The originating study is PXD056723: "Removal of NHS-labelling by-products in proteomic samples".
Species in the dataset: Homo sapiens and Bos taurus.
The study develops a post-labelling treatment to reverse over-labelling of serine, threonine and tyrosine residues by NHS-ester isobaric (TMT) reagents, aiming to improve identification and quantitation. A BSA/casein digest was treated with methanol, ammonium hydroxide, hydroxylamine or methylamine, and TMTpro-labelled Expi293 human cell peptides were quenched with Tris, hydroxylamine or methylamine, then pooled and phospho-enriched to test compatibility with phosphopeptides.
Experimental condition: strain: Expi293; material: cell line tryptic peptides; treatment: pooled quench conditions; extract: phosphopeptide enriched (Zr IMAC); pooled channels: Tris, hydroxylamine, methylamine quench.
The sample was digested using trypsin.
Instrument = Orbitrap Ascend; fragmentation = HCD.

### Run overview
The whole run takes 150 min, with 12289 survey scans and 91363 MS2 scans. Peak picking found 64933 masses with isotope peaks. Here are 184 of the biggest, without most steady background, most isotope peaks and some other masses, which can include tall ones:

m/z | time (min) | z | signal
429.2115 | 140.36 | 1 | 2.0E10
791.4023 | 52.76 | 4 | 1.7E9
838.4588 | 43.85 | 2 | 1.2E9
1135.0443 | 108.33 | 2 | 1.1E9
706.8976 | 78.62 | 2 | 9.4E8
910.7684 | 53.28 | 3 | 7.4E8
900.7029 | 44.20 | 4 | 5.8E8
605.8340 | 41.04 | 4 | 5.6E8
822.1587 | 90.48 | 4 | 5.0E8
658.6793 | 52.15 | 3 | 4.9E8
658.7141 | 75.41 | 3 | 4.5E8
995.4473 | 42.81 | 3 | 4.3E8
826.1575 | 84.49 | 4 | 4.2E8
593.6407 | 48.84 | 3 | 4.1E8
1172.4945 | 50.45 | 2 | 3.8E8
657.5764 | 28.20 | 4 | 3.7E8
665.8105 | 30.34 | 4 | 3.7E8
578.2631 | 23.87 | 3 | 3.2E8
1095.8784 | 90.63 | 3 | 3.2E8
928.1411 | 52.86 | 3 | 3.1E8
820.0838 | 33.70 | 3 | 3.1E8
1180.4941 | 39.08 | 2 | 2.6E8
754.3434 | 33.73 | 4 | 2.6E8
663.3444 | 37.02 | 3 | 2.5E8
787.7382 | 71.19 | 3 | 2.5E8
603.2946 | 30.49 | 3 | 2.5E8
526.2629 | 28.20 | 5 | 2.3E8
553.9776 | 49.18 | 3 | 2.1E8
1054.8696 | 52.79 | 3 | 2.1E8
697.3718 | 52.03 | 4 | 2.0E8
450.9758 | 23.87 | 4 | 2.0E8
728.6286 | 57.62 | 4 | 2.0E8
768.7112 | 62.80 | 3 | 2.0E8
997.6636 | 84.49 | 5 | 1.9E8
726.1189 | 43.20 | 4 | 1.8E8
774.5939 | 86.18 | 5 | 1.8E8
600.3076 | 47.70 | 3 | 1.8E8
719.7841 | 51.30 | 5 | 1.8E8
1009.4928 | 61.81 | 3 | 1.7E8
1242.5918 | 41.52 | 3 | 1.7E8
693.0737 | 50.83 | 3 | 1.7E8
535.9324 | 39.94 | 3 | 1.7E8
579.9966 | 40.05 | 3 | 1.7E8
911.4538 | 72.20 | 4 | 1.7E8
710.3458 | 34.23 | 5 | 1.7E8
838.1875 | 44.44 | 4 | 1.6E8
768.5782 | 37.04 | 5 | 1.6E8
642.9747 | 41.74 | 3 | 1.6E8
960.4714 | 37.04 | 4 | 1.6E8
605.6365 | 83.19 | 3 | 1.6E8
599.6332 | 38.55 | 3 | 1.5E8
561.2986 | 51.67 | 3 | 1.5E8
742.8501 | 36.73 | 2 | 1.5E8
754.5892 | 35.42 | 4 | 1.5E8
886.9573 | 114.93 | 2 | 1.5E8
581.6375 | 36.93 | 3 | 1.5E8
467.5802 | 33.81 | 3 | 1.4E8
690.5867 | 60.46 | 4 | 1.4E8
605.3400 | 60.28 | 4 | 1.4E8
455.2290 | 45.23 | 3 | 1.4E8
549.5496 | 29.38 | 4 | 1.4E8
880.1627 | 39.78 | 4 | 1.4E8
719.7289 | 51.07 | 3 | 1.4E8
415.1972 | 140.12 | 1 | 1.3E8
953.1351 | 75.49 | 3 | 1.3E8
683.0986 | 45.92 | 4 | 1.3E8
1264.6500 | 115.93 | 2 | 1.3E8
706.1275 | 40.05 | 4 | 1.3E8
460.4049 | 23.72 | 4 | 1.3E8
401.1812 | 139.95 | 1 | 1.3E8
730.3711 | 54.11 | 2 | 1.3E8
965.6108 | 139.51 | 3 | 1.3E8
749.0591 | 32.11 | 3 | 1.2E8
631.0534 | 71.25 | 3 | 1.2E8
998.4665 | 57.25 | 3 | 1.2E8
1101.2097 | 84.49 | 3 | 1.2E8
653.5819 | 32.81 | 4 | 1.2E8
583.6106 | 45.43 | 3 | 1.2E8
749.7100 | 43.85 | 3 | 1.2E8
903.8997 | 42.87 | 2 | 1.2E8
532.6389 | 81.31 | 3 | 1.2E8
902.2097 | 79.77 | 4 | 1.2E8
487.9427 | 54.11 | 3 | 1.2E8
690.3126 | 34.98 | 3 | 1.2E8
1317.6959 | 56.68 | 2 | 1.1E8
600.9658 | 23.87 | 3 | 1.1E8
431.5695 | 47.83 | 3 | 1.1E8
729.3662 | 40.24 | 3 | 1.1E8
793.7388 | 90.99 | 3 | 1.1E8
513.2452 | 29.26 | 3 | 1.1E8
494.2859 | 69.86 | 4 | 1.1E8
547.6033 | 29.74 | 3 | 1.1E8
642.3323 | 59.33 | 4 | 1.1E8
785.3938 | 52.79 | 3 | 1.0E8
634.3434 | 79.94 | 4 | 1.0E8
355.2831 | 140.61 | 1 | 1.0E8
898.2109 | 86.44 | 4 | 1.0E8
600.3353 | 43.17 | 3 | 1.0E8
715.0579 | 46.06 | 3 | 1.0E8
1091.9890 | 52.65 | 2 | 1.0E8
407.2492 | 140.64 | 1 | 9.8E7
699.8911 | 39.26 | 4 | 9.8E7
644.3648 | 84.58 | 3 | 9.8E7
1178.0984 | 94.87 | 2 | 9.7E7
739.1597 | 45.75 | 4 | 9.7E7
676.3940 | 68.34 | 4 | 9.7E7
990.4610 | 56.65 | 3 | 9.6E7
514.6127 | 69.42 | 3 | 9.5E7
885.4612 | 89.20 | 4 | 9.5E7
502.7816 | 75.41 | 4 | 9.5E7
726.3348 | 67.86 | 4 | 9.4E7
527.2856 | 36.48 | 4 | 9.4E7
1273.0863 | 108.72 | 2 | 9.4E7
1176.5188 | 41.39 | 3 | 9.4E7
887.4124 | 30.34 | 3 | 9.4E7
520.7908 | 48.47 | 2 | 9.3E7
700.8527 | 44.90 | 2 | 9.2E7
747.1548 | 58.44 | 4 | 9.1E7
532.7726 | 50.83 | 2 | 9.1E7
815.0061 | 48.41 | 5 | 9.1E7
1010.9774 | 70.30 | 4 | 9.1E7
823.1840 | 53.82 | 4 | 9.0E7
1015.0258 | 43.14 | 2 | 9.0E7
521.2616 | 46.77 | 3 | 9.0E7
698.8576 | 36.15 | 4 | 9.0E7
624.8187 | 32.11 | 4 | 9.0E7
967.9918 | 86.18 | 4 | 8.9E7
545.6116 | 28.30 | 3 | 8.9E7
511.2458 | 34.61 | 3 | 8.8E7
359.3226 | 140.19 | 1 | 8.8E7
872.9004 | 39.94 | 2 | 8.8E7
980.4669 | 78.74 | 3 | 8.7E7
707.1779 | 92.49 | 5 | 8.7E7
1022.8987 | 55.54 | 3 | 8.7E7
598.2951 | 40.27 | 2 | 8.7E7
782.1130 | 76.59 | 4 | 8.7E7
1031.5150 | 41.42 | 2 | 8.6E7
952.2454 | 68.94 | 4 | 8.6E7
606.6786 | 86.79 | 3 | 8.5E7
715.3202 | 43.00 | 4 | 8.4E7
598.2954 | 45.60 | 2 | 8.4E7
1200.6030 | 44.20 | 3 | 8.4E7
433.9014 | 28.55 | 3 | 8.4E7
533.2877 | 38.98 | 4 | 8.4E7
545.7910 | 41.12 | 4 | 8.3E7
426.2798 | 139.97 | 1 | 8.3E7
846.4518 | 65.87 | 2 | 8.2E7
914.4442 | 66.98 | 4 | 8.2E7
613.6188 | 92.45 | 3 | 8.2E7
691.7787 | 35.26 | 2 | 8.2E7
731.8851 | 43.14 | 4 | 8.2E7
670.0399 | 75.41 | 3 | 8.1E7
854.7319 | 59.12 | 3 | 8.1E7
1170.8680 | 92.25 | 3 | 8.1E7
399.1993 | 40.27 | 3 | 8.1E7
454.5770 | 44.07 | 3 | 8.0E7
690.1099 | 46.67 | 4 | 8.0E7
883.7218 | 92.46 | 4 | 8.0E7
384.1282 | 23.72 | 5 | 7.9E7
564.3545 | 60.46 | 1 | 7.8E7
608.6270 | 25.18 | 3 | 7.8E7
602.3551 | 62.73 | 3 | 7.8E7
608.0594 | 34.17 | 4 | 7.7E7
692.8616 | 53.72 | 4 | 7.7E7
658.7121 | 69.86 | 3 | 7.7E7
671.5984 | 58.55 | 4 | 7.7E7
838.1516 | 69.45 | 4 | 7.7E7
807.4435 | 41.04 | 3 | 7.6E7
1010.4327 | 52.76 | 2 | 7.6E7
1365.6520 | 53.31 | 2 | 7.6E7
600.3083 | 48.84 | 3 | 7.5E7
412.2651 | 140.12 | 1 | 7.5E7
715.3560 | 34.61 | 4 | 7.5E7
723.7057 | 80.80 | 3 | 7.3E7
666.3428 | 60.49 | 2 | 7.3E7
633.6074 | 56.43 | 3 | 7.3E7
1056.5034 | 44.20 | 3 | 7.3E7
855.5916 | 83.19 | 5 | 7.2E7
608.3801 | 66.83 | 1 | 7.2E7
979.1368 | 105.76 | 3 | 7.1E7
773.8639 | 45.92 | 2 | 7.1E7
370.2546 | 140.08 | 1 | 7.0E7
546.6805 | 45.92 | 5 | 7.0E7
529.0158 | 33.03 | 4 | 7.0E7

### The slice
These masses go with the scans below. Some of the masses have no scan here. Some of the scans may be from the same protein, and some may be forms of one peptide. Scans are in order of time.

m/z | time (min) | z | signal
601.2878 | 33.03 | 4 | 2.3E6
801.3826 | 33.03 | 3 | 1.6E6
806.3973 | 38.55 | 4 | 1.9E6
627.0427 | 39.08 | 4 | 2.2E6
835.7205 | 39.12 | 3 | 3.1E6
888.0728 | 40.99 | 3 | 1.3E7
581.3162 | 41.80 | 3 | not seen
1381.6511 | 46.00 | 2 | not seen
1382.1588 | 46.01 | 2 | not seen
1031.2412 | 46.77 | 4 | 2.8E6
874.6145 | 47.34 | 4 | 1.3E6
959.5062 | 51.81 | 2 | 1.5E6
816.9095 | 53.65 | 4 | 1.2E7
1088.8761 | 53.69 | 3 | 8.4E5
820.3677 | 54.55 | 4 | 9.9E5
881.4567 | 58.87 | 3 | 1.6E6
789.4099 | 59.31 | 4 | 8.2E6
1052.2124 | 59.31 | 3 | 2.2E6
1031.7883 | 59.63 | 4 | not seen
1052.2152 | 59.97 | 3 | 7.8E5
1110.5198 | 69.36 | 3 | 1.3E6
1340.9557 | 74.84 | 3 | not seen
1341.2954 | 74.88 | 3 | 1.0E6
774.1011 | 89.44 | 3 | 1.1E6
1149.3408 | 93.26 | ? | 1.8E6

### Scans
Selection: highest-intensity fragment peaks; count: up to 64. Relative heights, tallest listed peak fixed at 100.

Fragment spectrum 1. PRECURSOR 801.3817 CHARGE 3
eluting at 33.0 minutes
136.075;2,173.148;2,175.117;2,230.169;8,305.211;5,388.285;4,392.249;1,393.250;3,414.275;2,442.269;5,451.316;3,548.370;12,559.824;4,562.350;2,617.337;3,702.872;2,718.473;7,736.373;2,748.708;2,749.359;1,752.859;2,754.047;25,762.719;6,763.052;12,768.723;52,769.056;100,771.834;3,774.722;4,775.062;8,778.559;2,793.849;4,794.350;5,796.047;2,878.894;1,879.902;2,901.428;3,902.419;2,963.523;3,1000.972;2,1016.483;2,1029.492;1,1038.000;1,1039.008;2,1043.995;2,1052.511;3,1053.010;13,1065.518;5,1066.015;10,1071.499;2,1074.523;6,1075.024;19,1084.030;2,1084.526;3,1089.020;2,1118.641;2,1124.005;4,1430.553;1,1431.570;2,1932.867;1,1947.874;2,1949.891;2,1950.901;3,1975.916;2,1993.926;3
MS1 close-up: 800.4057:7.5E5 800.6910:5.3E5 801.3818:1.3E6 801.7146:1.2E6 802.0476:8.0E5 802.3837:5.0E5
Annotated peaks: [(451.32, "y1 +K[TMTpro]"), (548.37, "y2 +P"), (718.47, "y4 +GL"), (1118.64, "y7 +RED"), (559.82, "y7^2"), (617.34, "y8^2 +D"), (442.27, "b1 +[TMTpro]-H"), (901.43, "b5"), (1071.50, "b7-H3PO4"), (793.85, "b11-H3PO4^2"), (878.89, "b13-H3PO4^2"), (414.28, "a1"), (768.72, "precursor-H3PO4^3"), (305.21, "cleaved tag"), (769.06, "precursor-H3PO4^3 isotope"), (794.35, "b11-H3PO4^2 isotope")]
Match: [TMTpro]-HSENETS[Phospho]DREDGLPK[TMTpro] (0.60); [TMTpro]-HSENET[Phospho]SDREDGLPK[TMTpro] (0.35); [TMTpro]-HS[Phospho]ENETSDREDGLPK[TMTpro] (0.05)
The fragments leave the site open.
From: Protein IWS1 homolog (IWS1, Q96ST2)

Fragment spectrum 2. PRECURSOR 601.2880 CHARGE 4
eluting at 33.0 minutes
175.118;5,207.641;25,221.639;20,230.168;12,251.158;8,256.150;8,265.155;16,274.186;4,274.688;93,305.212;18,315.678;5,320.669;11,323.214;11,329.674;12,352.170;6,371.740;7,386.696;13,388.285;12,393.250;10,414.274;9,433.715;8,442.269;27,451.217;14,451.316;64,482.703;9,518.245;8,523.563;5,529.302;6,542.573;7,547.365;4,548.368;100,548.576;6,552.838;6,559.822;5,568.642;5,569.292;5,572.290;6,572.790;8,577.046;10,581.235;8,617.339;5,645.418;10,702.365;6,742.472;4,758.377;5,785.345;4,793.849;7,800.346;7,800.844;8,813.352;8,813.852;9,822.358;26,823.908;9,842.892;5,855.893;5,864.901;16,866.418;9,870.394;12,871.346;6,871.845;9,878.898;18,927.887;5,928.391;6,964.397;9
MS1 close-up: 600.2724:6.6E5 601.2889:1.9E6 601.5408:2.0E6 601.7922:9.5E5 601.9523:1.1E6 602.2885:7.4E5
Annotated peaks: [(451.32, "y1 +K[TMTpro]"), (548.37, "y2 +P"), (274.69, "y2^2"), (559.82, "y7^2"), (617.34, "y8^2 +D"), (442.27, "b1 +[TMTpro]-H"), (221.64, "b1^2"), (529.30, "b2 +S"), (265.16, "b2^2"), (329.67, "b3^2 +E"), (386.70, "b4^2 +N"), (451.22, "b5^2 +E"), (871.35, "b12^2"), (581.24, "b12^3"), (927.89, "b13^2 +L"), (702.37, "y10-H3PO4^2"), (823.91, "y12-H3PO4^2"), (256.15, "b2-H2O^2"), (320.67, "b3-H2O^2"), (793.85, "b11-H3PO4^2"), (822.36, "b12-H3PO4^2"), (878.90, "b13-H3PO4^2"), (414.27, "a1"), (305.21, "cleaved tag"), (871.85, "b12^2 isotope"), (928.39, "b13^2 isotope")]
Match: [TMTpro]-HSENETS[Phospho]DREDGLPK[TMTpro] (0.75); [TMTpro]-HSENET[Phospho]SDREDGLPK[TMTpro] (0.20)
The fragments leave the site open.
From: Protein IWS1 homolog (IWS1, Q96ST2)

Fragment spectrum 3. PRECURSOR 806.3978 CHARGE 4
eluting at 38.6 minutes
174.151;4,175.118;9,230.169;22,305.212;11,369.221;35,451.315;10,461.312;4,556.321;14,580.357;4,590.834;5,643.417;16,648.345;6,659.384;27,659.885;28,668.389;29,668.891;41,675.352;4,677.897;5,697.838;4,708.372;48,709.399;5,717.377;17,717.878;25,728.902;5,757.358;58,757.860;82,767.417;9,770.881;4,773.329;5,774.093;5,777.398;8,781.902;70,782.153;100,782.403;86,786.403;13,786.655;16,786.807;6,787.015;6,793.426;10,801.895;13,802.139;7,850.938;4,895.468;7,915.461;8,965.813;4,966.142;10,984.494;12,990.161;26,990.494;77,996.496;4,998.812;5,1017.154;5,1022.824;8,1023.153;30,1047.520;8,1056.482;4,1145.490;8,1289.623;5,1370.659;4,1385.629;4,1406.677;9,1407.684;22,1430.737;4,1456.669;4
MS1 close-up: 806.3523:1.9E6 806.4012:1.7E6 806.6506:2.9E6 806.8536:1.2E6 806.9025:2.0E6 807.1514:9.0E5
Annotated peaks: [(451.32, "y1 +K[TMTpro]"), (580.36, "y2 +E"), (709.40, "y3 +E"), (895.47, "y5 +GE"), (728.90, "y7^2 +K[TMTpro]E"), (793.43, "y8^2 +E"), (850.94, "y9^2 +D"), (915.46, "y10^2 +E"), (1056.48, "y12^2 +S[Phospho]D"), (556.32, "b4^2"), (590.83, "b5-H3PO4^2"), (648.35, "b6-H3PO4^2"), (781.90, "precursor-H3PO4^4"), (801.90, "precursor-H2O^4"), (802.14, "precursor-NH3^4"), (305.21, "cleaved tag"), (782.15, "precursor-H3PO4^4 isotope"), (782.40, "precursor-H3PO4^4 2nd isotope")]
Match: [TMTpro]-QK[TMTpro]MDS[Phospho]DEDEK[TMTpro]EGEEEK[TMTpro] (0.90)
From: Protein IWS1 homolog (IWS1, Q96ST2)

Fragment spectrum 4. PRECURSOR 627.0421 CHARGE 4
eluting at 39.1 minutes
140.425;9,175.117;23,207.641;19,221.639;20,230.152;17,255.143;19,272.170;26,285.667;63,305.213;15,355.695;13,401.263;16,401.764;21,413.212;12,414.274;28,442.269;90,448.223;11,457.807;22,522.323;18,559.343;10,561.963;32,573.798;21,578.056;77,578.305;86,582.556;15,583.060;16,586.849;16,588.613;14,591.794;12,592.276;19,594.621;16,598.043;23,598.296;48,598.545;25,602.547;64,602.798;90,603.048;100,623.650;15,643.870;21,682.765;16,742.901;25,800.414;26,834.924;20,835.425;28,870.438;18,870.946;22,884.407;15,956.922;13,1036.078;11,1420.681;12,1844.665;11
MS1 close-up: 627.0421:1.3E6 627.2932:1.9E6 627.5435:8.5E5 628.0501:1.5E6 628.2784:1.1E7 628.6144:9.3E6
Annotated peaks: [(175.12, "y1 +R"), (272.17, "y2 +P"), (401.26, "y4^2 +PK[TMTpro]"), (457.81, "y5^2 +L"), (522.32, "y6^2 +E"), (586.85, "y7^2 +E"), (643.87, "y8^2 +N"), (442.27, "b1 +[TMTpro]-H"), (221.64, "b1^2"), (285.67, "b2^2 +Q"), (255.14, "y2-NH3"), (742.90, "y10-H3PO4^2"), (800.41, "y11-H3PO4^2"), (355.70, "b4-H3PO4^2"), (413.21, "b5-H3PO4^2"), (682.77, "b9-H3PO4^2"), (414.27, "a1"), (602.55, "precursor-H3PO4^4"), (305.21, "cleaved tag"), (602.80, "precursor-H3PO4^4 isotope"), (603.05, "precursor-H3PO4^4 2nd isotope")]
Match: [TMTpro]-HQAS[Phospho]DS[Phospho]ENEELPK[TMTpro]PR (0.99)
From: Protein IWS1 homolog (IWS1, Q96ST2)

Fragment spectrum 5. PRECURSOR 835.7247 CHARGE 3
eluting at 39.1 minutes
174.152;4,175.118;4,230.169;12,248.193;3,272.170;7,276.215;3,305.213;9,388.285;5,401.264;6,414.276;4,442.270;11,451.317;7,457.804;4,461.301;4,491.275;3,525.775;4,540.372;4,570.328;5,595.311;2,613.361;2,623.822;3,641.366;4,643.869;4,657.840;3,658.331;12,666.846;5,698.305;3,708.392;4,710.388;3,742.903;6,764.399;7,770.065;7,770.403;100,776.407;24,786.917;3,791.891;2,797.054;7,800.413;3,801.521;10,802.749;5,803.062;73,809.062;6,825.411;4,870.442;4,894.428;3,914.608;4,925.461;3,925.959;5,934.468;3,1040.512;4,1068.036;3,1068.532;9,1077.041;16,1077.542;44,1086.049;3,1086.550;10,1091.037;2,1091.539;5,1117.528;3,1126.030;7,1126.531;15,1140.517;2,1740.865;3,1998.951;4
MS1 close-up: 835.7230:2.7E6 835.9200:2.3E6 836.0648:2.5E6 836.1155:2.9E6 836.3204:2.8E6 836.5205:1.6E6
Same neutral mass as scan 4, at another charge and at about the same time. The peaks in common include scan 4's b1, y1, y2, y4^2, y5^2 and y8^2.
Annotated peaks: [(175.12, "y1 +R"), (272.17, "y2 +P"), (801.52, "y4 +PK[TMTpro]"), (401.26, "y4^2"), (914.61, "y5 +L"), (457.80, "y5^2"), (643.87, "y8^2 +NEE"), (708.39, "y9^2 +E"), (791.89, "y10^2 +S[Phospho]"), (442.27, "b1 +[TMTpro]-H"), (570.33, "b2 +Q"), (641.37, "b3 +A"), (742.90, "y10-H3PO4^2"), (800.41, "y11-H3PO4^2"), (710.39, "b4-H3PO4"), (825.41, "b5-H3PO4"), (414.28, "a1"), (803.06, "precursor-H3PO4^3"), (305.21, "cleaved tag")]
Match: [TMTpro]-HQAS[Phospho]DS[Phospho]ENEELPK[TMTpro]PR (0.99)
From: Protein IWS1 homolog (IWS1, Q96ST2)

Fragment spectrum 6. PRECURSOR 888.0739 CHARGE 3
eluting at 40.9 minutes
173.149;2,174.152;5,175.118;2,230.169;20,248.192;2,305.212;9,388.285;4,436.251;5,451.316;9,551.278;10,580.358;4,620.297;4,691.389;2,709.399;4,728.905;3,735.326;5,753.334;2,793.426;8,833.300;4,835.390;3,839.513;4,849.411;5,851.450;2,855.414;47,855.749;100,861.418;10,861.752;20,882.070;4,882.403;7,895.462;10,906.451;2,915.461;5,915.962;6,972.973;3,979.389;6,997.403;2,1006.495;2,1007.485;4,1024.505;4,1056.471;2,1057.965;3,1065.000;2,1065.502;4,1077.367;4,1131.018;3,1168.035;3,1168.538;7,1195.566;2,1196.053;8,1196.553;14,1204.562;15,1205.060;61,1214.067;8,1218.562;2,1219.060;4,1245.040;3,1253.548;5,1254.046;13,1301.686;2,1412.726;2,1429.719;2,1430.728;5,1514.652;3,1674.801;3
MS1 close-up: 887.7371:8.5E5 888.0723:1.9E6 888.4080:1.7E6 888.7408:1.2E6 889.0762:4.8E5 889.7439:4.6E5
Compared with scan 3, the neutral mass is about 560.36 Da lighter. Shared peaks include scan 3's y1, y2, y3, y5, y7^2, y8^2, y10^2 and y12^2.
Annotated peaks: [(451.32, "y1 +K[TMTpro]"), (580.36, "y2 +E"), (709.40, "y3 +E"), (895.46, "y5 +GE"), (1024.51, "y6 +E"), (728.91, "y7^2 +K[TMTpro]"), (793.43, "y8^2 +E"), (915.46, "y10^2 +ED"), (972.97, "y11^2 +D"), (1056.47, "y12^2 +S[Phospho]"), (436.25, "b1 +[TMTpro]-M"), (551.28, "b2 +D"), (833.30, "b4 +S[Phospho]D"), (1077.37, "b6 +ED"), (691.39, "y3-H2O"), (1006.50, "y6-H2O"), (1007.49, "y6-NH3"), (906.45, "y10-H2O^2"), (1065.00, "y13-H3PO4^2"), (620.30, "b3-H3PO4"), (735.33, "b4-H3PO4"), (979.39, "b6-H3PO4"), (835.39, "b9-H3PO4^2"), (855.41, "precursor-H3PO4^3"), (882.07, "precursor-H2O^3"), (882.40, "precursor-NH3^3"), (305.21, "cleaved tag"), (855.75, "precursor-H3PO4^3 isotope"), (915.96, "y10^2 isotope"), (1065.50, "y13-H3PO4^2 isotope")]
Match: [TMTpro]-MDS[Phospho]DEDEK[TMTpro]EGEEEK[TMTpro] (0.99)
From: Protein IWS1 homolog (IWS1, Q96ST2)

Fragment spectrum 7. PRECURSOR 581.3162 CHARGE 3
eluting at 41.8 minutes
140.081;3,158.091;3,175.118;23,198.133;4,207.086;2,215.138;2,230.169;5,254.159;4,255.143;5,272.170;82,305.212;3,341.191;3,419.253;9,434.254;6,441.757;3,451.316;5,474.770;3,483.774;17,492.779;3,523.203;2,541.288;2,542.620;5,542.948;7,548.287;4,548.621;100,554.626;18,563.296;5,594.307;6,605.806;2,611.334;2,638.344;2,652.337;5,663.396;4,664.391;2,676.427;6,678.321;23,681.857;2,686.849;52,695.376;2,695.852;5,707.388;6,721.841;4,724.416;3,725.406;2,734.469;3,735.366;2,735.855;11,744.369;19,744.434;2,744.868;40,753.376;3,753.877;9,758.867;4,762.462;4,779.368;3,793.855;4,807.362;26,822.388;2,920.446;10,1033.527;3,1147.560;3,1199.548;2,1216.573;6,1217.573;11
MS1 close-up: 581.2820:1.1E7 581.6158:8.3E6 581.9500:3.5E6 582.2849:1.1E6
Annotated peaks: [(451.32, "y1 +K[TMTpro]"), (676.43, "y3 +PQ"), (663.40, "b4"), (762.46, "b5 +V"), (441.76, "y5-H3PO4^2"), (734.47, "a5"), (305.21, "cleaved tag")]
Match: [TMTpro]-ASISVHS[Phospho]PQK[TMTpro] (0.90)
From: A-kinase anchor protein 10, mitochondrial (AKAP10, O43572)

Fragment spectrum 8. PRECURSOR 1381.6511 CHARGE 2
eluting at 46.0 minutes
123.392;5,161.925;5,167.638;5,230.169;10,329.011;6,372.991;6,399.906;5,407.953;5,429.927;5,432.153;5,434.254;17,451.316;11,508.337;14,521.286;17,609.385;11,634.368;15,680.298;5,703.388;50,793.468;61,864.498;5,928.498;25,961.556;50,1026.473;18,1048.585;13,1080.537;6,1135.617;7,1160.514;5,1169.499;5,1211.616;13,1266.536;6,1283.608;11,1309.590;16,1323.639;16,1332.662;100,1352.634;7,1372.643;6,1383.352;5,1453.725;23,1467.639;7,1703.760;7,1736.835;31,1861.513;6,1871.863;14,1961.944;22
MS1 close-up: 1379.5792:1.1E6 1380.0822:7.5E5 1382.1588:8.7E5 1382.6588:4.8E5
Annotated peaks: [(451.32, "y1 +K[TMTpro]"), (508.34, "y2 +G"), (609.39, "y3 +T"), (793.47, "y5 +PS"), (864.50, "y6 +A"), (961.56, "y7 +P"), (1048.59, "y8 +S"), (1135.62, "y9 +S"), (1453.73, "y12 +SAC[Carbamidomethyl]"), (1736.84, "y15 +PAD"), (1961.94, "y17 +PQ"), (434.25, "b1 +[TMTpro]-E"), (521.29, "b2 +S"), (634.37, "b3 +I"), (1026.47, "b6 +S[Phospho]PQ"), (1309.59, "b9 +PAD"), (703.39, "b4-H3PO4"), (928.50, "b6-H3PO4"), (1211.62, "b9-H3PO4"), (1703.76, "b14-H3PO4"), (1871.86, "b16-H3PO4"), (1332.66, "precursor-H3PO4^2"), (1372.64, "precursor-H2O^2"), (432.15, "C[Carbamidomethyl]SSP internal")]
Match: [TMTpro]-ESIS[Phospho]PQPADSAC[Carbamidomethyl]SSPAPSTGK[TMTpro] (0.99)
From: Sentrin-specific protease 6 (SENP6, Q9GZR1)

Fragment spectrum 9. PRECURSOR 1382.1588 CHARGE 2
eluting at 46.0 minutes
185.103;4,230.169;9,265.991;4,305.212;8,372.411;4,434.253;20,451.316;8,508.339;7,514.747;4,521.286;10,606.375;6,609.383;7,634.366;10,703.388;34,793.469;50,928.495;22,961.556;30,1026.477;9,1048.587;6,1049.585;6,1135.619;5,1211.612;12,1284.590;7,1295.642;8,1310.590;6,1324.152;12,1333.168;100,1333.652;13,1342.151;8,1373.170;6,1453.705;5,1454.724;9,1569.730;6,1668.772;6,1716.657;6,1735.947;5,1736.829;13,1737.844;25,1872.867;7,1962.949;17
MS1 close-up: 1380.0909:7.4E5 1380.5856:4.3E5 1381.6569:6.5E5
Annotated peaks: [(451.32, "y1 +K[TMTpro]"), (508.34, "y2 +G"), (609.38, "y3 +T"), (793.47, "y5 +PS"), (961.56, "y7 +PA"), (1048.59, "y8 +S"), (1135.62, "y9 +S"), (1295.64, "y10 +C[Carbamidomethyl]"), (1453.71, "y12 +SA"), (1736.83, "y15 +PAD"), (434.25, "b1 +[TMTpro]-E"), (521.29, "b2 +S"), (634.37, "b3 +I"), (1026.48, "b6 +S[Phospho]PQ"), (703.39, "b4-H3PO4"), (928.50, "b6-H3PO4"), (1211.61, "b9-H3PO4"), (606.38, "a3"), (305.21, "cleaved tag"), (1049.59, "y8 isotope"), (1737.84, "y15 isotope")]
Match: [TMTpro]-ESIS[Phospho]PQPADSAC[Carbamidomethyl]SSPAPSTGK[TMTpro] isolated at M+1 (0.99)
From: Sentrin-specific protease 6 (SENP6, Q9GZR1)

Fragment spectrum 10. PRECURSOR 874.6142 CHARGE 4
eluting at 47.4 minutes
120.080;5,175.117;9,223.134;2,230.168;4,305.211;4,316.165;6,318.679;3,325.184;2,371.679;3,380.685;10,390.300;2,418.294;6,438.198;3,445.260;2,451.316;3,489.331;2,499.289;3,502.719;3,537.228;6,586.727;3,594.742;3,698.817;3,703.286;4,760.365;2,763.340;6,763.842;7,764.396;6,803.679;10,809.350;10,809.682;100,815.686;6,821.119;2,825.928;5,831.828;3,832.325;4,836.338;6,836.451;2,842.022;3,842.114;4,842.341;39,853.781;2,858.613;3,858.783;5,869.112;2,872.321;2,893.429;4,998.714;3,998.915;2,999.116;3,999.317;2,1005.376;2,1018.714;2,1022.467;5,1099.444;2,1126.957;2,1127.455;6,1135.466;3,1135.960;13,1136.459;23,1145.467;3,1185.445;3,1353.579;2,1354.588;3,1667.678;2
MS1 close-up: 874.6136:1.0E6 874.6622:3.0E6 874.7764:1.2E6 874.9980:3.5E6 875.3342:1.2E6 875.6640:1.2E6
Annotated peaks: [(175.12, "y1 +R"), (499.29, "b2 +[TMTpro]-GH"), (318.68, "b3^2 +H"), (698.82, "b10^2"), (763.34, "b11^2 +E"), (832.33, "y6-H2O"), (831.83, "y14-H3PO4^2"), (305.21, "cleaved tag"), (763.84, "b11^2 isotope")]
Match: [TMTpro]-GHHVTDSENDEPLNLNASDS[Phospho]ES[Phospho]EELHR (0.25); [TMTpro]-GHHVTDSENDEPLNLNAS[Phospho]DSES[Phospho]EELHR (0.20); [TMTpro]-GHHVTDSENDEPLNLNAS[Phospho]DS[Phospho]ESEELHR (0.15)
The fragments leave the site open.
From: Protein IWS1 homolog (IWS1, Q96ST2), if the peptide is right

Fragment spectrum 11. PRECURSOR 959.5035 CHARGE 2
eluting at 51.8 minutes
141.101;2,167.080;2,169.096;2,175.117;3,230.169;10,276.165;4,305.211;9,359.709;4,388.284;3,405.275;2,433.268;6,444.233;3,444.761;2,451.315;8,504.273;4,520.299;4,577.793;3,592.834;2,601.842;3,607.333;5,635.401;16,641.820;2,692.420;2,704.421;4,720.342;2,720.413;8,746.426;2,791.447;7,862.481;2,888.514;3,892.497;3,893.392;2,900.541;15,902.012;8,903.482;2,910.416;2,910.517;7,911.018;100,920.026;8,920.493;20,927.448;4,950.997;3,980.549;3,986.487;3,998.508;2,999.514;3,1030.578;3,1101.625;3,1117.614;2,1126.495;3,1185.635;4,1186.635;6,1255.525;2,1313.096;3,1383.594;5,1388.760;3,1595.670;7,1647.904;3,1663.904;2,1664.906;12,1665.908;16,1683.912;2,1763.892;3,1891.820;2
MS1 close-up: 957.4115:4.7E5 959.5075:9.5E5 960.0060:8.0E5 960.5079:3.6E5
Annotated peaks: [(451.32, "y1 +K[TMTpro]"), (635.40, "y3 +PS"), (998.51, "y6 +PVS[Phospho]"), (433.27, "b1 +[TMTpro]-Q"), (520.30, "b2 +S"), (607.33, "b3 +S"), (720.41, "b4 +L"), (791.45, "b5 +A"), (920.49, "b6 +E"), (704.42, "y4-H3PO4"), (900.54, "y6-H3PO4"), (1185.64, "b9-H3PO4"), (405.28, "a1"), (692.42, "a4"), (892.50, "a6"), (910.52, "precursor-H3PO4^2"), (951.00, "precursor-NH3^2"), (305.21, "cleaved tag")]
Match: [TMTpro]-QSSLAEPVS[Phospho]PSK[TMTpro] (0.99)
From: A-kinase anchor protein 10, mitochondrial (AKAP10, O43572)

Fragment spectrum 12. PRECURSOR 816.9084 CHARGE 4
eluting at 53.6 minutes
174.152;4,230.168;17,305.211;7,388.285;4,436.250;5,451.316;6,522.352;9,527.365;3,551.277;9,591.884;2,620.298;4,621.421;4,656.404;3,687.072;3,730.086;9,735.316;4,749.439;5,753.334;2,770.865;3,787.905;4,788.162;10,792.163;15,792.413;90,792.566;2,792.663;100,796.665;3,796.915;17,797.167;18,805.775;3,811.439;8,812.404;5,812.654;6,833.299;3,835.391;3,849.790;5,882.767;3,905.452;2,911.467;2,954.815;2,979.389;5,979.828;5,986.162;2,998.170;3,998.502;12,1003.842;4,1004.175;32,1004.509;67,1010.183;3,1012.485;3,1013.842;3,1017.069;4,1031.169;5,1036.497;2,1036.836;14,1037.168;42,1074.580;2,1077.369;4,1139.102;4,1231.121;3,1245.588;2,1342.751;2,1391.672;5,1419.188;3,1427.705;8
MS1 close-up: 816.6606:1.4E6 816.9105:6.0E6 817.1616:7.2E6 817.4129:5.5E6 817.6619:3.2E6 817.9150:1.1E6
Against scan 6, the neutral mass is about 602.40 Da heavier. Recurring here: that scan's b1, b2, b4, b6 and y1.
Annotated peaks: [(451.32, "y1 +K[TMTpro]"), (522.35, "y2 +A"), (621.42, "y3 +V"), (527.37, "y4^2 +K[TMTpro]"), (591.88, "y5^2 +E"), (656.40, "y6^2 +E"), (749.44, "y8^2 +GE"), (687.07, "y10^3 +K[TMTpro]E"), (730.09, "y11^3 +E"), (811.44, "y13^3 +ED"), (849.79, "y14^3 +D"), (905.45, "y15^3 +S[Phospho]"), (436.25, "b1 +[TMTpro]-M"), (551.28, "b2 +D"), (833.30, "b4 +S[Phospho]D"), (1077.37, "b6 +ED"), (620.30, "b3-H3PO4"), (735.32, "b4-H3PO4"), (979.39, "b6-H3PO4"), (770.87, "b8-H3PO4^2"), (835.39, "b9-H3PO4^2"), (792.41, "precursor-H3PO4^4"), (812.40, "precursor-H2O^4"), (812.65, "precursor-NH3^4"), (305.21, "cleaved tag"), (792.66, "precursor-H3PO4^4 isotope")]
Match: [TMTpro]-MDS[Phospho]DEDEK[TMTpro]EGEEEK[TMTpro]VAK[TMTpro] (0.99)
From: Protein IWS1 homolog (IWS1, Q96ST2)

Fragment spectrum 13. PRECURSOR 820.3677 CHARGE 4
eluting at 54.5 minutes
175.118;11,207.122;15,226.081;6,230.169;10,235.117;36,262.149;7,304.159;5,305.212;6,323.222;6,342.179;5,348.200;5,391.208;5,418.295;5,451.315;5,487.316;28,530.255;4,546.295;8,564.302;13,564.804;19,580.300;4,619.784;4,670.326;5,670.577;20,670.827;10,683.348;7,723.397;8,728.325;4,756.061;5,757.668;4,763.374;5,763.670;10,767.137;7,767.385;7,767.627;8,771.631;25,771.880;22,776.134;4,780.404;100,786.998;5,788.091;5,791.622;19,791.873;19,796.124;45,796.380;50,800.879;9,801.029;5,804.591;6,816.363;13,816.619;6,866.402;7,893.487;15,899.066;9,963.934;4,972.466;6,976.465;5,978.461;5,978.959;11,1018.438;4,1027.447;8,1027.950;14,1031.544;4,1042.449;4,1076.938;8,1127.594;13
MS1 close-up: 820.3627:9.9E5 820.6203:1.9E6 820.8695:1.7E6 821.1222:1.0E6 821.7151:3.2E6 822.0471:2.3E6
Annotated peaks: no ion series assigned
Match: no peptide assigned

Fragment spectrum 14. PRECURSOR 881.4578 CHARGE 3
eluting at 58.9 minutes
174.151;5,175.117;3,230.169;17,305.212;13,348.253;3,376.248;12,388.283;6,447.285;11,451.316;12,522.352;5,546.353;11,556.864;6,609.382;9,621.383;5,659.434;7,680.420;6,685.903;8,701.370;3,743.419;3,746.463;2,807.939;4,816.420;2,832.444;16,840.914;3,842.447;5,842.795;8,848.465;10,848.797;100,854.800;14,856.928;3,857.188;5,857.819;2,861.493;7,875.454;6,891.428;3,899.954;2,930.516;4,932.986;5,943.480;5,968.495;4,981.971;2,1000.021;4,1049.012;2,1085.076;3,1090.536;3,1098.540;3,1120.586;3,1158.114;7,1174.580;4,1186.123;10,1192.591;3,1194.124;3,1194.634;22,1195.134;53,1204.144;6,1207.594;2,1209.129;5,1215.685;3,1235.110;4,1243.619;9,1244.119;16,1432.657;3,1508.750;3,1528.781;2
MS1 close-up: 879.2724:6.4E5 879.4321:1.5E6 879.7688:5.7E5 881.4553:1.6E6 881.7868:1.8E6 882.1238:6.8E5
Annotated peaks: [(451.32, "y1 +K[TMTpro]"), (522.35, "y2 +A"), (609.38, "y3 +S"), (680.42, "y4 +A"), (556.86, "y5^2 +K[TMTpro]"), (621.38, "y6^2 +E"), (685.90, "y7^2 +E"), (743.42, "y8^2 +D"), (807.94, "y9^2 +E"), (891.43, "y10^2 +S[Phospho]"), (1049.01, "y13^2 +LSD"), (1098.54, "y14^2 +V"), (376.25, "b1 +[TMTpro]-A"), (447.29, "b2 +A"), (546.35, "b3 +V"), (659.43, "b4 +L"), (746.46, "b5 +S"), (861.49, "b6 +D"), (981.97, "b12^2"), (842.45, "y10-H3PO4^2"), (899.95, "y11-H3PO4^2"), (943.48, "y12-H3PO4^2"), (1000.02, "y13-H3PO4^2"), (1085.08, "y15-H3PO4^2"), (930.52, "b7-H3PO4"), (1174.58, "b9-H3PO4"), (1432.66, "b11-H3PO4"), (932.99, "b12-H3PO4^2"), (968.50, "b13-H3PO4^2"), (348.25, "a1"), (848.80, "precursor-H3PO4^3"), (875.45, "precursor-H2O^3"), (305.21, "cleaved tag")]
Match: [TMTpro]-AAVLSDS[Phospho]EDEEK[TMTpro]ASAK[TMTpro] (0.99)
From: Protein IWS1 homolog (IWS1, Q96ST2)

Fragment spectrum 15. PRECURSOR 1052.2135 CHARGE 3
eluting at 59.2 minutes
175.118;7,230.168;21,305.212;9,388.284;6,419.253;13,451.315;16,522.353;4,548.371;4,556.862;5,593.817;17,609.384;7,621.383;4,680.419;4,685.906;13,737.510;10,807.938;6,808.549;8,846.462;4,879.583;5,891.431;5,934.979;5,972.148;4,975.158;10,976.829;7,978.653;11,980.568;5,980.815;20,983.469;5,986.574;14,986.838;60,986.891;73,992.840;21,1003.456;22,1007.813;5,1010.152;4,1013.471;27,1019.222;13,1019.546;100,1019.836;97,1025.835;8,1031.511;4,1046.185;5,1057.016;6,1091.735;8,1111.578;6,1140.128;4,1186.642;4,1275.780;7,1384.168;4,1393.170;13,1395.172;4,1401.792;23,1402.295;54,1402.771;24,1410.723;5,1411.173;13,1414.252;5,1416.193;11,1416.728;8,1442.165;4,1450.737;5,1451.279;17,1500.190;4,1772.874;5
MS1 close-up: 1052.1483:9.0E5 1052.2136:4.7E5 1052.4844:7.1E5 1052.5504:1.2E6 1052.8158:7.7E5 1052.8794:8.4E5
Relative to scan 14, the neutral mass is about 512.27 Da heavier. Recurring here: that scan's y2, y3, y4, y5^2, y6^2, y7^2, y9^2 and y10^2.
Annotated peaks: [(451.32, "y1 +K[TMTpro]"), (522.35, "y2 +A"), (609.38, "y3 +S"), (680.42, "y4 +A"), (556.86, "y5^2 +K[TMTpro]"), (621.38, "y6^2 +E"), (685.91, "y7^2 +E"), (807.94, "y9^2 +ED"), (891.43, "y10^2 +S[Phospho]"), (737.51, "b1 +[TMTpro]-K[TMTpro]"), (808.55, "b2 +A"), (879.58, "b3 +A"), (978.65, "b4 +V"), (1091.74, "b5 +L"), (983.47, "y12-H3PO4^2"), (1275.78, "b7-H3PO4"), (1019.55, "precursor-H3PO4^3"), (305.21, "cleaved tag")]
Match: [TMTpro]-K[TMTpro]AAVLS[Phospho]DS[Phospho]EDEEK[TMTpro]ASAK[TMTpro] (0.99)
From: Protein IWS1 homolog (IWS1, Q96ST2)

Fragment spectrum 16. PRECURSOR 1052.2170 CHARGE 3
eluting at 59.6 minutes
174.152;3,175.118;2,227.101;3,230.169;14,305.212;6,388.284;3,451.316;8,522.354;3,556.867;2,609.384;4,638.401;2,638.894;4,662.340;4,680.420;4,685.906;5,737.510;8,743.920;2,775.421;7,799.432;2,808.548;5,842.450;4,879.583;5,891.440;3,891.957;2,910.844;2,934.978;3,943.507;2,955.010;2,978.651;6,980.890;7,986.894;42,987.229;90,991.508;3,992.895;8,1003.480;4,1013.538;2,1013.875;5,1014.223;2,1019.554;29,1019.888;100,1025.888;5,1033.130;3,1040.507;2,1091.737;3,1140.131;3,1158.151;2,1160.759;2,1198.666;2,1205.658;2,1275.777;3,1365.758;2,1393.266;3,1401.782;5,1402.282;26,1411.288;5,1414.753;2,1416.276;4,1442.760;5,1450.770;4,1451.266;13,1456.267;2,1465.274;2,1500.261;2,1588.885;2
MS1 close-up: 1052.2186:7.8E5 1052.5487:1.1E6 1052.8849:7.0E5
The same precursor as scan 15 and at about the same time. Recurring here: scan 15's b5, y1, y2, y3, y4, y5^2, y7^2 and y10^2.
Annotated peaks: [(451.32, "y1 +K[TMTpro]"), (522.35, "y2 +A"), (609.38, "y3 +S"), (680.42, "y4 +A"), (556.87, "y5^2 +K[TMTpro]"), (685.91, "y7^2 +EE"), (891.44, "y10^2 +S[Phospho]ED"), (737.51, "b1 +[TMTpro]-K[TMTpro]"), (808.55, "b2 +A"), (879.58, "b3 +A"), (978.65, "b4 +V"), (1091.74, "b5 +L"), (799.43, "y9-NH3^2"), (842.45, "y10-H3PO4^2"), (1160.76, "b6-H3PO4"), (1275.78, "b7-H3PO4"), (638.40, "b7-H3PO4^2"), (1019.55, "precursor-H3PO4^3"), (305.21, "cleaved tag"), (1019.89, "precursor-H3PO4^3 isotope")]
Match: [TMTpro]-K[TMTpro]AAVLS[Phospho]DS[Phospho]EDEEK[TMTpro]ASAK[TMTpro] (0.99)
From: Protein IWS1 homolog (IWS1, Q96ST2)

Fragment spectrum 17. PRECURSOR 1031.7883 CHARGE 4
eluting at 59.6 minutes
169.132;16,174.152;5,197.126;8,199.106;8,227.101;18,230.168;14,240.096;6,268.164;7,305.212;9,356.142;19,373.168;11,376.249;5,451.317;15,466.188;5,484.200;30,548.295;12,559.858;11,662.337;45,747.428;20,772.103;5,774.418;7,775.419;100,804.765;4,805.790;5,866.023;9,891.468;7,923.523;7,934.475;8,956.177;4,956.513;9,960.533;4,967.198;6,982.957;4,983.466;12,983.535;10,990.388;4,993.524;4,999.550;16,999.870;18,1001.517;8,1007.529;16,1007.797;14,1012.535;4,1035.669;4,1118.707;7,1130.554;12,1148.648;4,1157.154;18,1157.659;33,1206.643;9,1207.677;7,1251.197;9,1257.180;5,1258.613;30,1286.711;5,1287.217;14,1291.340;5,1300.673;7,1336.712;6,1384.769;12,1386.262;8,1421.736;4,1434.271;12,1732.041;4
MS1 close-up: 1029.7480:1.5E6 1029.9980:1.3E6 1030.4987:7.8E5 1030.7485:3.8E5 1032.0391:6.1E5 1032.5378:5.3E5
Annotated peaks: [(451.32, "y1 +K[TMTpro]"), (866.02, "y7^2"), (956.18, "y18^3"), (376.25, "b1 +[TMTpro]-A"), (548.30, "b3 +GD"), (662.34, "b4 +N"), (775.42, "b5 +I"), (1001.52, "b7 +PE"), (1130.55, "b8 +E"), (1258.61, "b9 +Q"), (1157.15, "y13-H3PO4^2"), (1207.68, "y14-H3PO4^2"), (1251.20, "y15-H3PO4^2"), (1286.71, "y16-H3PO4^2"), (1384.77, "y18-H3PO4^2"), (747.43, "a5"), (268.16, "PVA internal"), (356.14, "PEE internal"), (484.20, "PEEQ internal"), (305.21, "cleaved tag"), (956.51, "y18^3 isotope"), (1157.66, "y13-H3PO4^2 isotope"), (1287.22, "y16-H3PO4^2 isotope")]
Match: [TMTpro]-AGDNIPEEQPVASTPTTVS[Phospho]DGENK[TMTpro]K[TMTpro]DK[TMTpro] (0.35); [TMTpro]-AGDNIPEEQPVASTPT[Phospho]TVSDGENK[TMTpro]K[TMTpro]DK[TMTpro] (0.25); [TMTpro]-AGDNIPEEQPVASTPTT[Phospho]VSDGENK[TMTpro]K[TMTpro]DK[TMTpro] (0.20); [TMTpro]-AGDNIPEEQPVAST[Phospho]PTTVSDGENK[TMTpro]K[TMTpro]DK[TMTpro] (0.15)
The fragments leave the site open.
From: Thioredoxin-related transmembrane protein 2 (TMX2, Q9Y320)

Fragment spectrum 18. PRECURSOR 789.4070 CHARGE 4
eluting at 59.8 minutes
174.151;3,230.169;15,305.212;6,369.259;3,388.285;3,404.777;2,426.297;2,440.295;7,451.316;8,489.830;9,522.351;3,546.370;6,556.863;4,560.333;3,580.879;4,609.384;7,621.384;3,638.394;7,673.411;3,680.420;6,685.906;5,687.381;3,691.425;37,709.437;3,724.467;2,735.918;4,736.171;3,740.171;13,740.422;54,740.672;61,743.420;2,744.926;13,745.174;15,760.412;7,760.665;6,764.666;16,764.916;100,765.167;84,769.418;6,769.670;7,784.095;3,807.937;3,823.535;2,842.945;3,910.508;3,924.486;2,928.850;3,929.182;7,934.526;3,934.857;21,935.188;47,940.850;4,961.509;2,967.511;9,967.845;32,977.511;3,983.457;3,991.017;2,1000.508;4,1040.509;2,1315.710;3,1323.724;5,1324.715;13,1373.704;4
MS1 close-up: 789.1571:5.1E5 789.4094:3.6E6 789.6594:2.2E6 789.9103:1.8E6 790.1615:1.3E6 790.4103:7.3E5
Same neutral mass as scan 15, at another charge. Recurring here: that scan's y1, y2, y3, y4, y5^2, y6^2, y7^2 and y9^2.
Annotated peaks: [(451.32, "y1 +K[TMTpro]"), (522.35, "y2 +A"), (609.38, "y3 +S"), (680.42, "y4 +A"), (556.86, "y5^2 +K[TMTpro]"), (621.38, "y6^2 +E"), (685.91, "y7^2 +E"), (743.42, "y8^2 +D"), (807.94, "y9^2 +E"), (369.26, "b1^2 +[TMTpro]-K[TMTpro]"), (404.78, "b2^2 +A"), (440.30, "b3^2 +A"), (489.83, "b4^2 +V"), (546.37, "b5^2 +L"), (687.38, "b7^2 +S[Phospho]D"), (983.46, "y12-H3PO4^2"), (580.88, "b6-H3PO4^2"), (638.39, "b7-H3PO4^2"), (764.92, "precursor-H3PO4^4"), (305.21, "cleaved tag"), (765.17, "precursor-H3PO4^4 isotope")]
Match: [TMTpro]-K[TMTpro]AAVLS[Phospho]DS[Phospho]EDEEK[TMTpro]ASAK[TMTpro] (0.99)
From: Protein IWS1 homolog (IWS1, Q96ST2)

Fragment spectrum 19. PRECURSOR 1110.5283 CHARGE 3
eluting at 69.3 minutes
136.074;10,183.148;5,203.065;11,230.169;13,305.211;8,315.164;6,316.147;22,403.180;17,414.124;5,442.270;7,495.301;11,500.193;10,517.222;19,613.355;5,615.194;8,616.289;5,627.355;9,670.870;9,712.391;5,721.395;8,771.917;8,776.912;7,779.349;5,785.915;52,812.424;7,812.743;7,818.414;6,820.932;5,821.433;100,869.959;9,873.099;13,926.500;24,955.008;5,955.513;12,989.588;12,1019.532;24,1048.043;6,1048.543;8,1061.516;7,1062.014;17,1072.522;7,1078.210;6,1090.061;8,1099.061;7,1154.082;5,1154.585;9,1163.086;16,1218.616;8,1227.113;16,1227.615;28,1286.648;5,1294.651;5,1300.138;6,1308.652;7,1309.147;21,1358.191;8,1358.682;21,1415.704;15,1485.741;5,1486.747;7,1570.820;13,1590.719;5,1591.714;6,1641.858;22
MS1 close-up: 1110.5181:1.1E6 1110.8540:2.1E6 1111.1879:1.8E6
Annotated peaks: [(414.12, "y3 +IS[Phospho]D"), (615.19, "y5 +NS"), (442.27, "b1 +[TMTpro]-H"), (989.59, "b3 +K[TMTpro]D"), (495.30, "b3^2"), (627.36, "b5^2 +TY"), (670.87, "b6^2 +S"), (721.40, "b7^2 +T"), (1570.82, "b8 +E"), (785.92, "b8^2"), (1641.86, "b9 +A"), (821.43, "b9^2"), (869.96, "b10^2 +P"), (926.50, "b11^2 +L"), (955.01, "b12^2 +G"), (1019.53, "b13^2 +E"), (1048.04, "b14^2 +G"), (1163.09, "b16^2 +TE"), (1227.11, "b17^2 +Q"), (1308.65, "b18^2 +Y"), (1358.19, "b19^2 +V"), (203.07, "y2-H3PO4"), (316.15, "y3-H3PO4"), (403.18, "y4-H3PO4"), (517.22, "y5-H3PO4"), (616.29, "y6-H3PO4"), (779.35, "y7-H3PO4"), (1590.72, "y15-H3PO4"), (712.39, "b7-H2O^2"), (776.91, "b8-H2O^2"), (812.42, "b9-H2O^2"), (1090.06, "b15-NH3^2"), (1154.08, "b16-H2O^2"), (1300.14, "b18-NH3^2"), (315.16, "NSI internal"), (136.07, "imm Y"), (305.21, "cleaved tag"), (955.51, "b12^2 isotope"), (1048.54, "b14^2 isotope"), (1154.59, "b16-H2O^2 isotope"), (1227.62, "b17^2 isotope"), (1309.15, "b18^2 isotope"), (1358.68, "b19^2 isotope"), (1591.71, "y15-H3PO4 isotope")]
Match: [TMTpro]-HK[TMTpro]DTYSTEAPLGEGTEQYVNSIS[Phospho]D (0.90); [TMTpro]-HK[TMTpro]DTYSTEAPLGEGTEQYVNS[Phospho]ISD (0.10)
The fragments leave the site open.
From: Sentrin-specific protease 6 (SENP6, Q9GZR1)

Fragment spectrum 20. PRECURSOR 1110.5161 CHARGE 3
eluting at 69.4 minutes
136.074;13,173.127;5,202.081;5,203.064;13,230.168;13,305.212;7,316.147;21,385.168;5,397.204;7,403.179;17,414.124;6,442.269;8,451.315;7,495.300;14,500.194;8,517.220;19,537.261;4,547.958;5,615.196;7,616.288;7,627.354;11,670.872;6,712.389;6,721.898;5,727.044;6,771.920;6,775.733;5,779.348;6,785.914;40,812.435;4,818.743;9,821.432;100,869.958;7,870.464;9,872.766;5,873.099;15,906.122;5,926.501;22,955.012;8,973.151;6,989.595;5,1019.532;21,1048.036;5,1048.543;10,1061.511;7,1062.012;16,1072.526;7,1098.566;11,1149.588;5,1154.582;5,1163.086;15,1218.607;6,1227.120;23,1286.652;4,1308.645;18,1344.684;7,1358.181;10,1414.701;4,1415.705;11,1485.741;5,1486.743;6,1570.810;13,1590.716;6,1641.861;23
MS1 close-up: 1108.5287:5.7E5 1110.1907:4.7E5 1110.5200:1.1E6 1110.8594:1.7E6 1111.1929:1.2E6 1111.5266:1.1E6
The same precursor as scan 19 and at about the same time. Recurring here: scan 19's b13^2, b14^2, b16^2, b17^2, b18^2, b19^2, y3 and y5.
Annotated peaks: [(414.12, "y3 +IS[Phospho]D"), (615.20, "y5 +NS"), (442.27, "b1 +[TMTpro]-H"), (989.60, "b3 +K[TMTpro]D"), (495.30, "b3^2"), (627.35, "b5^2 +TY"), (670.87, "b6^2 +S"), (1570.81, "b8 +TE"), (785.91, "b8^2"), (1641.86, "b9 +A"), (821.43, "b9^2"), (869.96, "b10^2 +P"), (926.50, "b11^2 +L"), (955.01, "b12^2 +G"), (1019.53, "b13^2 +E"), (1048.04, "b14^2 +G"), (1098.57, "b15^2 +T"), (1163.09, "b16^2 +E"), (1227.12, "b17^2 +Q"), (1308.65, "b18^2 +Y"), (1358.18, "b19^2 +V"), (203.06, "y2-H3PO4"), (316.15, "y3-H3PO4"), (403.18, "y4-H3PO4"), (517.22, "y5-H3PO4"), (616.29, "y6-H3PO4"), (779.35, "y7-H3PO4"), (1590.72, "y15-H3PO4"), (712.39, "b7-H2O^2"), (812.44, "b9-H2O^2"), (1154.58, "b16-NH3^2"), (1218.61, "b17-NH3^2"), (202.08, "NS internal"), (397.20, "PLGE internal"), (136.07, "imm Y"), (305.21, "cleaved tag"), (870.46, "b10^2 isotope"), (1048.54, "b14^2 isotope")]
Match: [TMTpro]-HK[TMTpro]DTYSTEAPLGEGTEQYVNSIS[Phospho]D (0.95)
From: Sentrin-specific protease 6 (SENP6, Q9GZR1)

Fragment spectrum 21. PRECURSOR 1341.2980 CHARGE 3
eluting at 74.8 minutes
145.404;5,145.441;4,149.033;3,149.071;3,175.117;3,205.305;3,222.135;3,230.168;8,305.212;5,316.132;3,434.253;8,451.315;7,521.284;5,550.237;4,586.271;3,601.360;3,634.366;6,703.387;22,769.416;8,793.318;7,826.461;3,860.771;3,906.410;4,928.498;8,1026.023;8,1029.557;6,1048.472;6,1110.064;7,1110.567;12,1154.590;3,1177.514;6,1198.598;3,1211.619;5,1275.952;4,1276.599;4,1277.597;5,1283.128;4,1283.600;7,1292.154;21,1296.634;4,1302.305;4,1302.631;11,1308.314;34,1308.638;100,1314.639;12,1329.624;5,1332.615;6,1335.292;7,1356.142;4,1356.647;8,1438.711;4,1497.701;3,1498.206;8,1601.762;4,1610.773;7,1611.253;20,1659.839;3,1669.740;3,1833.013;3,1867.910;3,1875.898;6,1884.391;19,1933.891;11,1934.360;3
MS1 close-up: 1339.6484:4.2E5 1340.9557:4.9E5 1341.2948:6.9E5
Annotated peaks: [(175.12, "y1 +R"), (550.24, "y4 +NTC[Carbamidomethyl]"), (793.32, "y6 +NE"), (1048.47, "y9 +AAL"), (1177.51, "y10 +E"), (1026.02, "y16^2"), (1110.06, "y18^2 +PA"), (1356.14, "y23^2"), (1497.70, "y26^2 +PAD"), (434.25, "b1 +[TMTpro]-E"), (521.28, "b2 +S"), (634.37, "b3 +I"), (703.39, "b4-H3PO4"), (928.50, "b6-H3PO4"), (1211.62, "b9-H3PO4"), (305.21, "cleaved tag"), (1110.57, "y18^2 isotope"), (1356.65, "y23^2 isotope"), (1498.21, "y26^2 isotope")]
Match: [TMTpro]-ESIS[Phospho]PQPADSAC[Carbamidomethyl]SSPAPSTGK[TMTpro]VEAALNENTC[Carbamidomethyl]R isolated at M+2 (0.90)
From: Sentrin-specific protease 6 (SENP6, Q9GZR1)

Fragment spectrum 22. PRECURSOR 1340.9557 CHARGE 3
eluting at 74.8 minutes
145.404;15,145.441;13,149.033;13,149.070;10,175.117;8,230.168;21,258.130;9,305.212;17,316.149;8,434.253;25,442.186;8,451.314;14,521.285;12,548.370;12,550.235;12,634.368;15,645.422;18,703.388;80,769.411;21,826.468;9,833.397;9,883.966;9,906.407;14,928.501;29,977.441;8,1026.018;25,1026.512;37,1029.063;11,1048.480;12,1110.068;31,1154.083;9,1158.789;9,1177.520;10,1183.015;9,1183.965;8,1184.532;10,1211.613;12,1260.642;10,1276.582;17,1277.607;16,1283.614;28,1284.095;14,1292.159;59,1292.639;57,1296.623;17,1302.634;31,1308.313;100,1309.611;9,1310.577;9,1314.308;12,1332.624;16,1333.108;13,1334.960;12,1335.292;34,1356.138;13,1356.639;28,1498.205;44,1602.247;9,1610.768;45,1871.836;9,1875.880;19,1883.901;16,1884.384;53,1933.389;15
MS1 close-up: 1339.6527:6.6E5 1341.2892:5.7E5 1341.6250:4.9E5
Annotated peaks: [(175.12, "y1 +R"), (550.24, "y4 +NTC[Carbamidomethyl]"), (906.41, "y7 +LNE"), (977.44, "y8 +A"), (1048.48, "y9 +A"), (1177.52, "y10 +E"), (1276.58, "y11 +V"), (1026.02, "y16^2"), (1110.07, "y18^2 +PA"), (1356.14, "y23^2"), (434.25, "b1 +[TMTpro]-E"), (521.29, "b2 +S"), (634.37, "b3 +I"), (703.39, "b4-H3PO4"), (928.50, "b6-H3PO4"), (1211.61, "b9-H3PO4"), (1871.84, "b16-H3PO4"), (1334.96, "precursor-NH3^3"), (442.19, "PADSA internal"), (305.21, "cleaved tag"), (1026.51, "y16^2 isotope"), (1335.29, "precursor-NH3^3 isotope"), (1356.64, "y23^2 isotope")]
Match: [TMTpro]-ESIS[Phospho]PQPADSAC[Carbamidomethyl]SSPAPSTGK[TMTpro]VEAALNENTC[Carbamidomethyl]R isolated at M+1 (0.90)
From: Sentrin-specific protease 6 (SENP6, Q9GZR1)

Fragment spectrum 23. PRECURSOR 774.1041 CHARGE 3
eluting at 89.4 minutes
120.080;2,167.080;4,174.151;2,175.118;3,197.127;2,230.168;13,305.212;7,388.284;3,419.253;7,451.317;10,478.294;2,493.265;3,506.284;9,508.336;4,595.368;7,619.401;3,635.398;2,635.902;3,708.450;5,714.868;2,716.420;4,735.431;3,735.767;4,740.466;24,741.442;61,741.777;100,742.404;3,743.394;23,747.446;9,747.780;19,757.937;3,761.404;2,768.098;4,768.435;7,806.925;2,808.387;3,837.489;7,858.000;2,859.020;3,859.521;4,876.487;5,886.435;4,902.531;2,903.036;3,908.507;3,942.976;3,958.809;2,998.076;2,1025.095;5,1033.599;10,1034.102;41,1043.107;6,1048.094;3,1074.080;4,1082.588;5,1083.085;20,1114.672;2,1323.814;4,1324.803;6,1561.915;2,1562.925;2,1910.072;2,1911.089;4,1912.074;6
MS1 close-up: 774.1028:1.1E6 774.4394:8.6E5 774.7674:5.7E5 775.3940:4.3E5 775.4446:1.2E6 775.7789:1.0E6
Annotated peaks: [(451.32, "y1 +K[TMTpro]"), (508.34, "y2 +G"), (595.37, "y3 +S"), (708.45, "y4 +L"), (837.49, "y5 +E"), (635.40, "y6^2 +K[TMTpro]"), (740.47, "y8^2 +PL"), (419.25, "b1 +[TMTpro]-N"), (506.28, "b2 +S"), (742.40, "b8^2"), (806.93, "b9^2 +E"), (859.02, "y11-H3PO4^2"), (902.53, "y12-H3PO4^2"), (743.39, "b5-H3PO4"), (757.94, "b9-H3PO4^2"), (858.00, "b11-H3PO4^2"), (478.29, "a2"), (741.44, "precursor-H3PO4^3"), (768.10, "precursor-H2O^3"), (305.21, "cleaved tag"), (635.90, "y6^2 isotope"), (741.78, "precursor-H3PO4^3 isotope"), (768.44, "precursor-H2O^3 isotope"), (859.52, "y11-H3PO4^2 isotope"), (903.04, "y12-H3PO4^2 isotope")]
Match: [TMTpro]-NSPAS[Phospho]PLK[TMTpro]ELSGK[TMTpro] (0.99)
From: A-kinase anchor protein 10, mitochondrial (AKAP10, O43572)

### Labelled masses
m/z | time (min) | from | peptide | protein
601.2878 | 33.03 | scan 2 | [TMTpro]-HSENETS[Phospho]DREDGLPK[TMTpro] (site uncertain) | IWS1
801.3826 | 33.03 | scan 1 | [TMTpro]-HSENETS[Phospho]DREDGLPK[TMTpro] (site uncertain) | IWS1
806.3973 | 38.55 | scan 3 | [TMTpro]-QK[TMTpro]MDS[Phospho]DEDEK[TMTpro]EGEEEK[TMTpro] | IWS1
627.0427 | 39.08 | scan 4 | [TMTpro]-HQAS[Phospho]DS[Phospho]ENEELPK[TMTpro]PR | IWS1
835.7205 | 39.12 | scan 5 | [TMTpro]-HQAS[Phospho]DS[Phospho]ENEELPK[TMTpro]PR | IWS1
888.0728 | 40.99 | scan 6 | [TMTpro]-MDS[Phospho]DEDEK[TMTpro]EGEEEK[TMTpro] | IWS1
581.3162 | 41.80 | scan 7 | [TMTpro]-ASISVHS[Phospho]PQK[TMTpro] | AKAP10
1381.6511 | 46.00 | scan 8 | [TMTpro]-ESIS[Phospho]PQPADSAC[Carbamidomethyl]SSPAPSTGK[TMTpro] | SENP6
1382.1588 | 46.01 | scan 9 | [TMTpro]-ESIS[Phospho]PQPADSAC[Carbamidomethyl]SSPAPSTGK[TMTpro] isolated at M+1 | SENP6
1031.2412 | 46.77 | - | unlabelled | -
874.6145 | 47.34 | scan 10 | [TMTpro]-GHHVTDSENDEPLNLNASDS[Phospho]ES[Phospho]EELHR (only a guess) | IWS1, if the peptide is right
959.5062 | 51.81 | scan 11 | [TMTpro]-QSSLAEPVS[Phospho]PSK[TMTpro] | AKAP10
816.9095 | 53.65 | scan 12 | [TMTpro]-MDS[Phospho]DEDEK[TMTpro]EGEEEK[TMTpro]VAK[TMTpro] | IWS1
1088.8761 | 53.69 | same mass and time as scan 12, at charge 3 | [TMTpro]-MDS[Phospho]DEDEK[TMTpro]EGEEEK[TMTpro]VAK[TMTpro] | IWS1
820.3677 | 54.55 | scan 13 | unlabelled | -
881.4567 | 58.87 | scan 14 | [TMTpro]-AAVLSDS[Phospho]EDEEK[TMTpro]ASAK[TMTpro] | IWS1
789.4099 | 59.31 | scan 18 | [TMTpro]-K[TMTpro]AAVLS[Phospho]DS[Phospho]EDEEK[TMTpro]ASAK[TMTpro] | IWS1
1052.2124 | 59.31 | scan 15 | [TMTpro]-K[TMTpro]AAVLS[Phospho]DS[Phospho]EDEEK[TMTpro]ASAK[TMTpro] | IWS1
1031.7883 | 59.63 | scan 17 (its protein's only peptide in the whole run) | [TMTpro]-AGDNIPEEQPVASTPTTVS[Phospho]DGENK[TMTpro]K[TMTpro]DK[TMTpro] (site uncertain) | TMX2 (rests on one peptide)
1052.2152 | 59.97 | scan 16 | [TMTpro]-K[TMTpro]AAVLS[Phospho]DS[Phospho]EDEEK[TMTpro]ASAK[TMTpro] | IWS1
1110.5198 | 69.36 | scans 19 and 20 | [TMTpro]-HK[TMTpro]DTYSTEAPLGEGTEQYVNSIS[Phospho]D | SENP6
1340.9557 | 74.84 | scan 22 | [TMTpro]-ESIS[Phospho]PQPADSAC[Carbamidomethyl]SSPAPSTGK[TMTpro]VEAALNENTC[Carbamidomethyl]R isolated at M+1 | SENP6
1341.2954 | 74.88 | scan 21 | [TMTpro]-ESIS[Phospho]PQPADSAC[Carbamidomethyl]SSPAPSTGK[TMTpro]VEAALNENTC[Carbamidomethyl]R isolated at M+2 | SENP6
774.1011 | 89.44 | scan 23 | [TMTpro]-NSPAS[Phospho]PLK[TMTpro]ELSGK[TMTpro] | AKAP10
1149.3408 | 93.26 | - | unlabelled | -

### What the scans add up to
- Scans 1, 2, 3, 4, 5, 6, 12, 14, 15, 16 and 18: 7 peptides of Protein IWS1 homolog (IWS1, Q96ST2). These scans cover residues 48-62, 232-246, 373-391 and 393-409 of its 819 residues. Scan 10 may belong here too.
- Scans 7, 11 and 23: 3 peptides of A-kinase anchor protein 10, mitochondrial (AKAP10, O43572). These scans cover residues 46-55, 179-190 and 277-289 of its 662 residues.
- Scans 8, 9, 19, 20, 21 and 22: 3 peptides of Sentrin-specific protease 6 (SENP6, Q9GZR1). These scans cover residues 349-380 and 1089-1112 of its 1112 residues.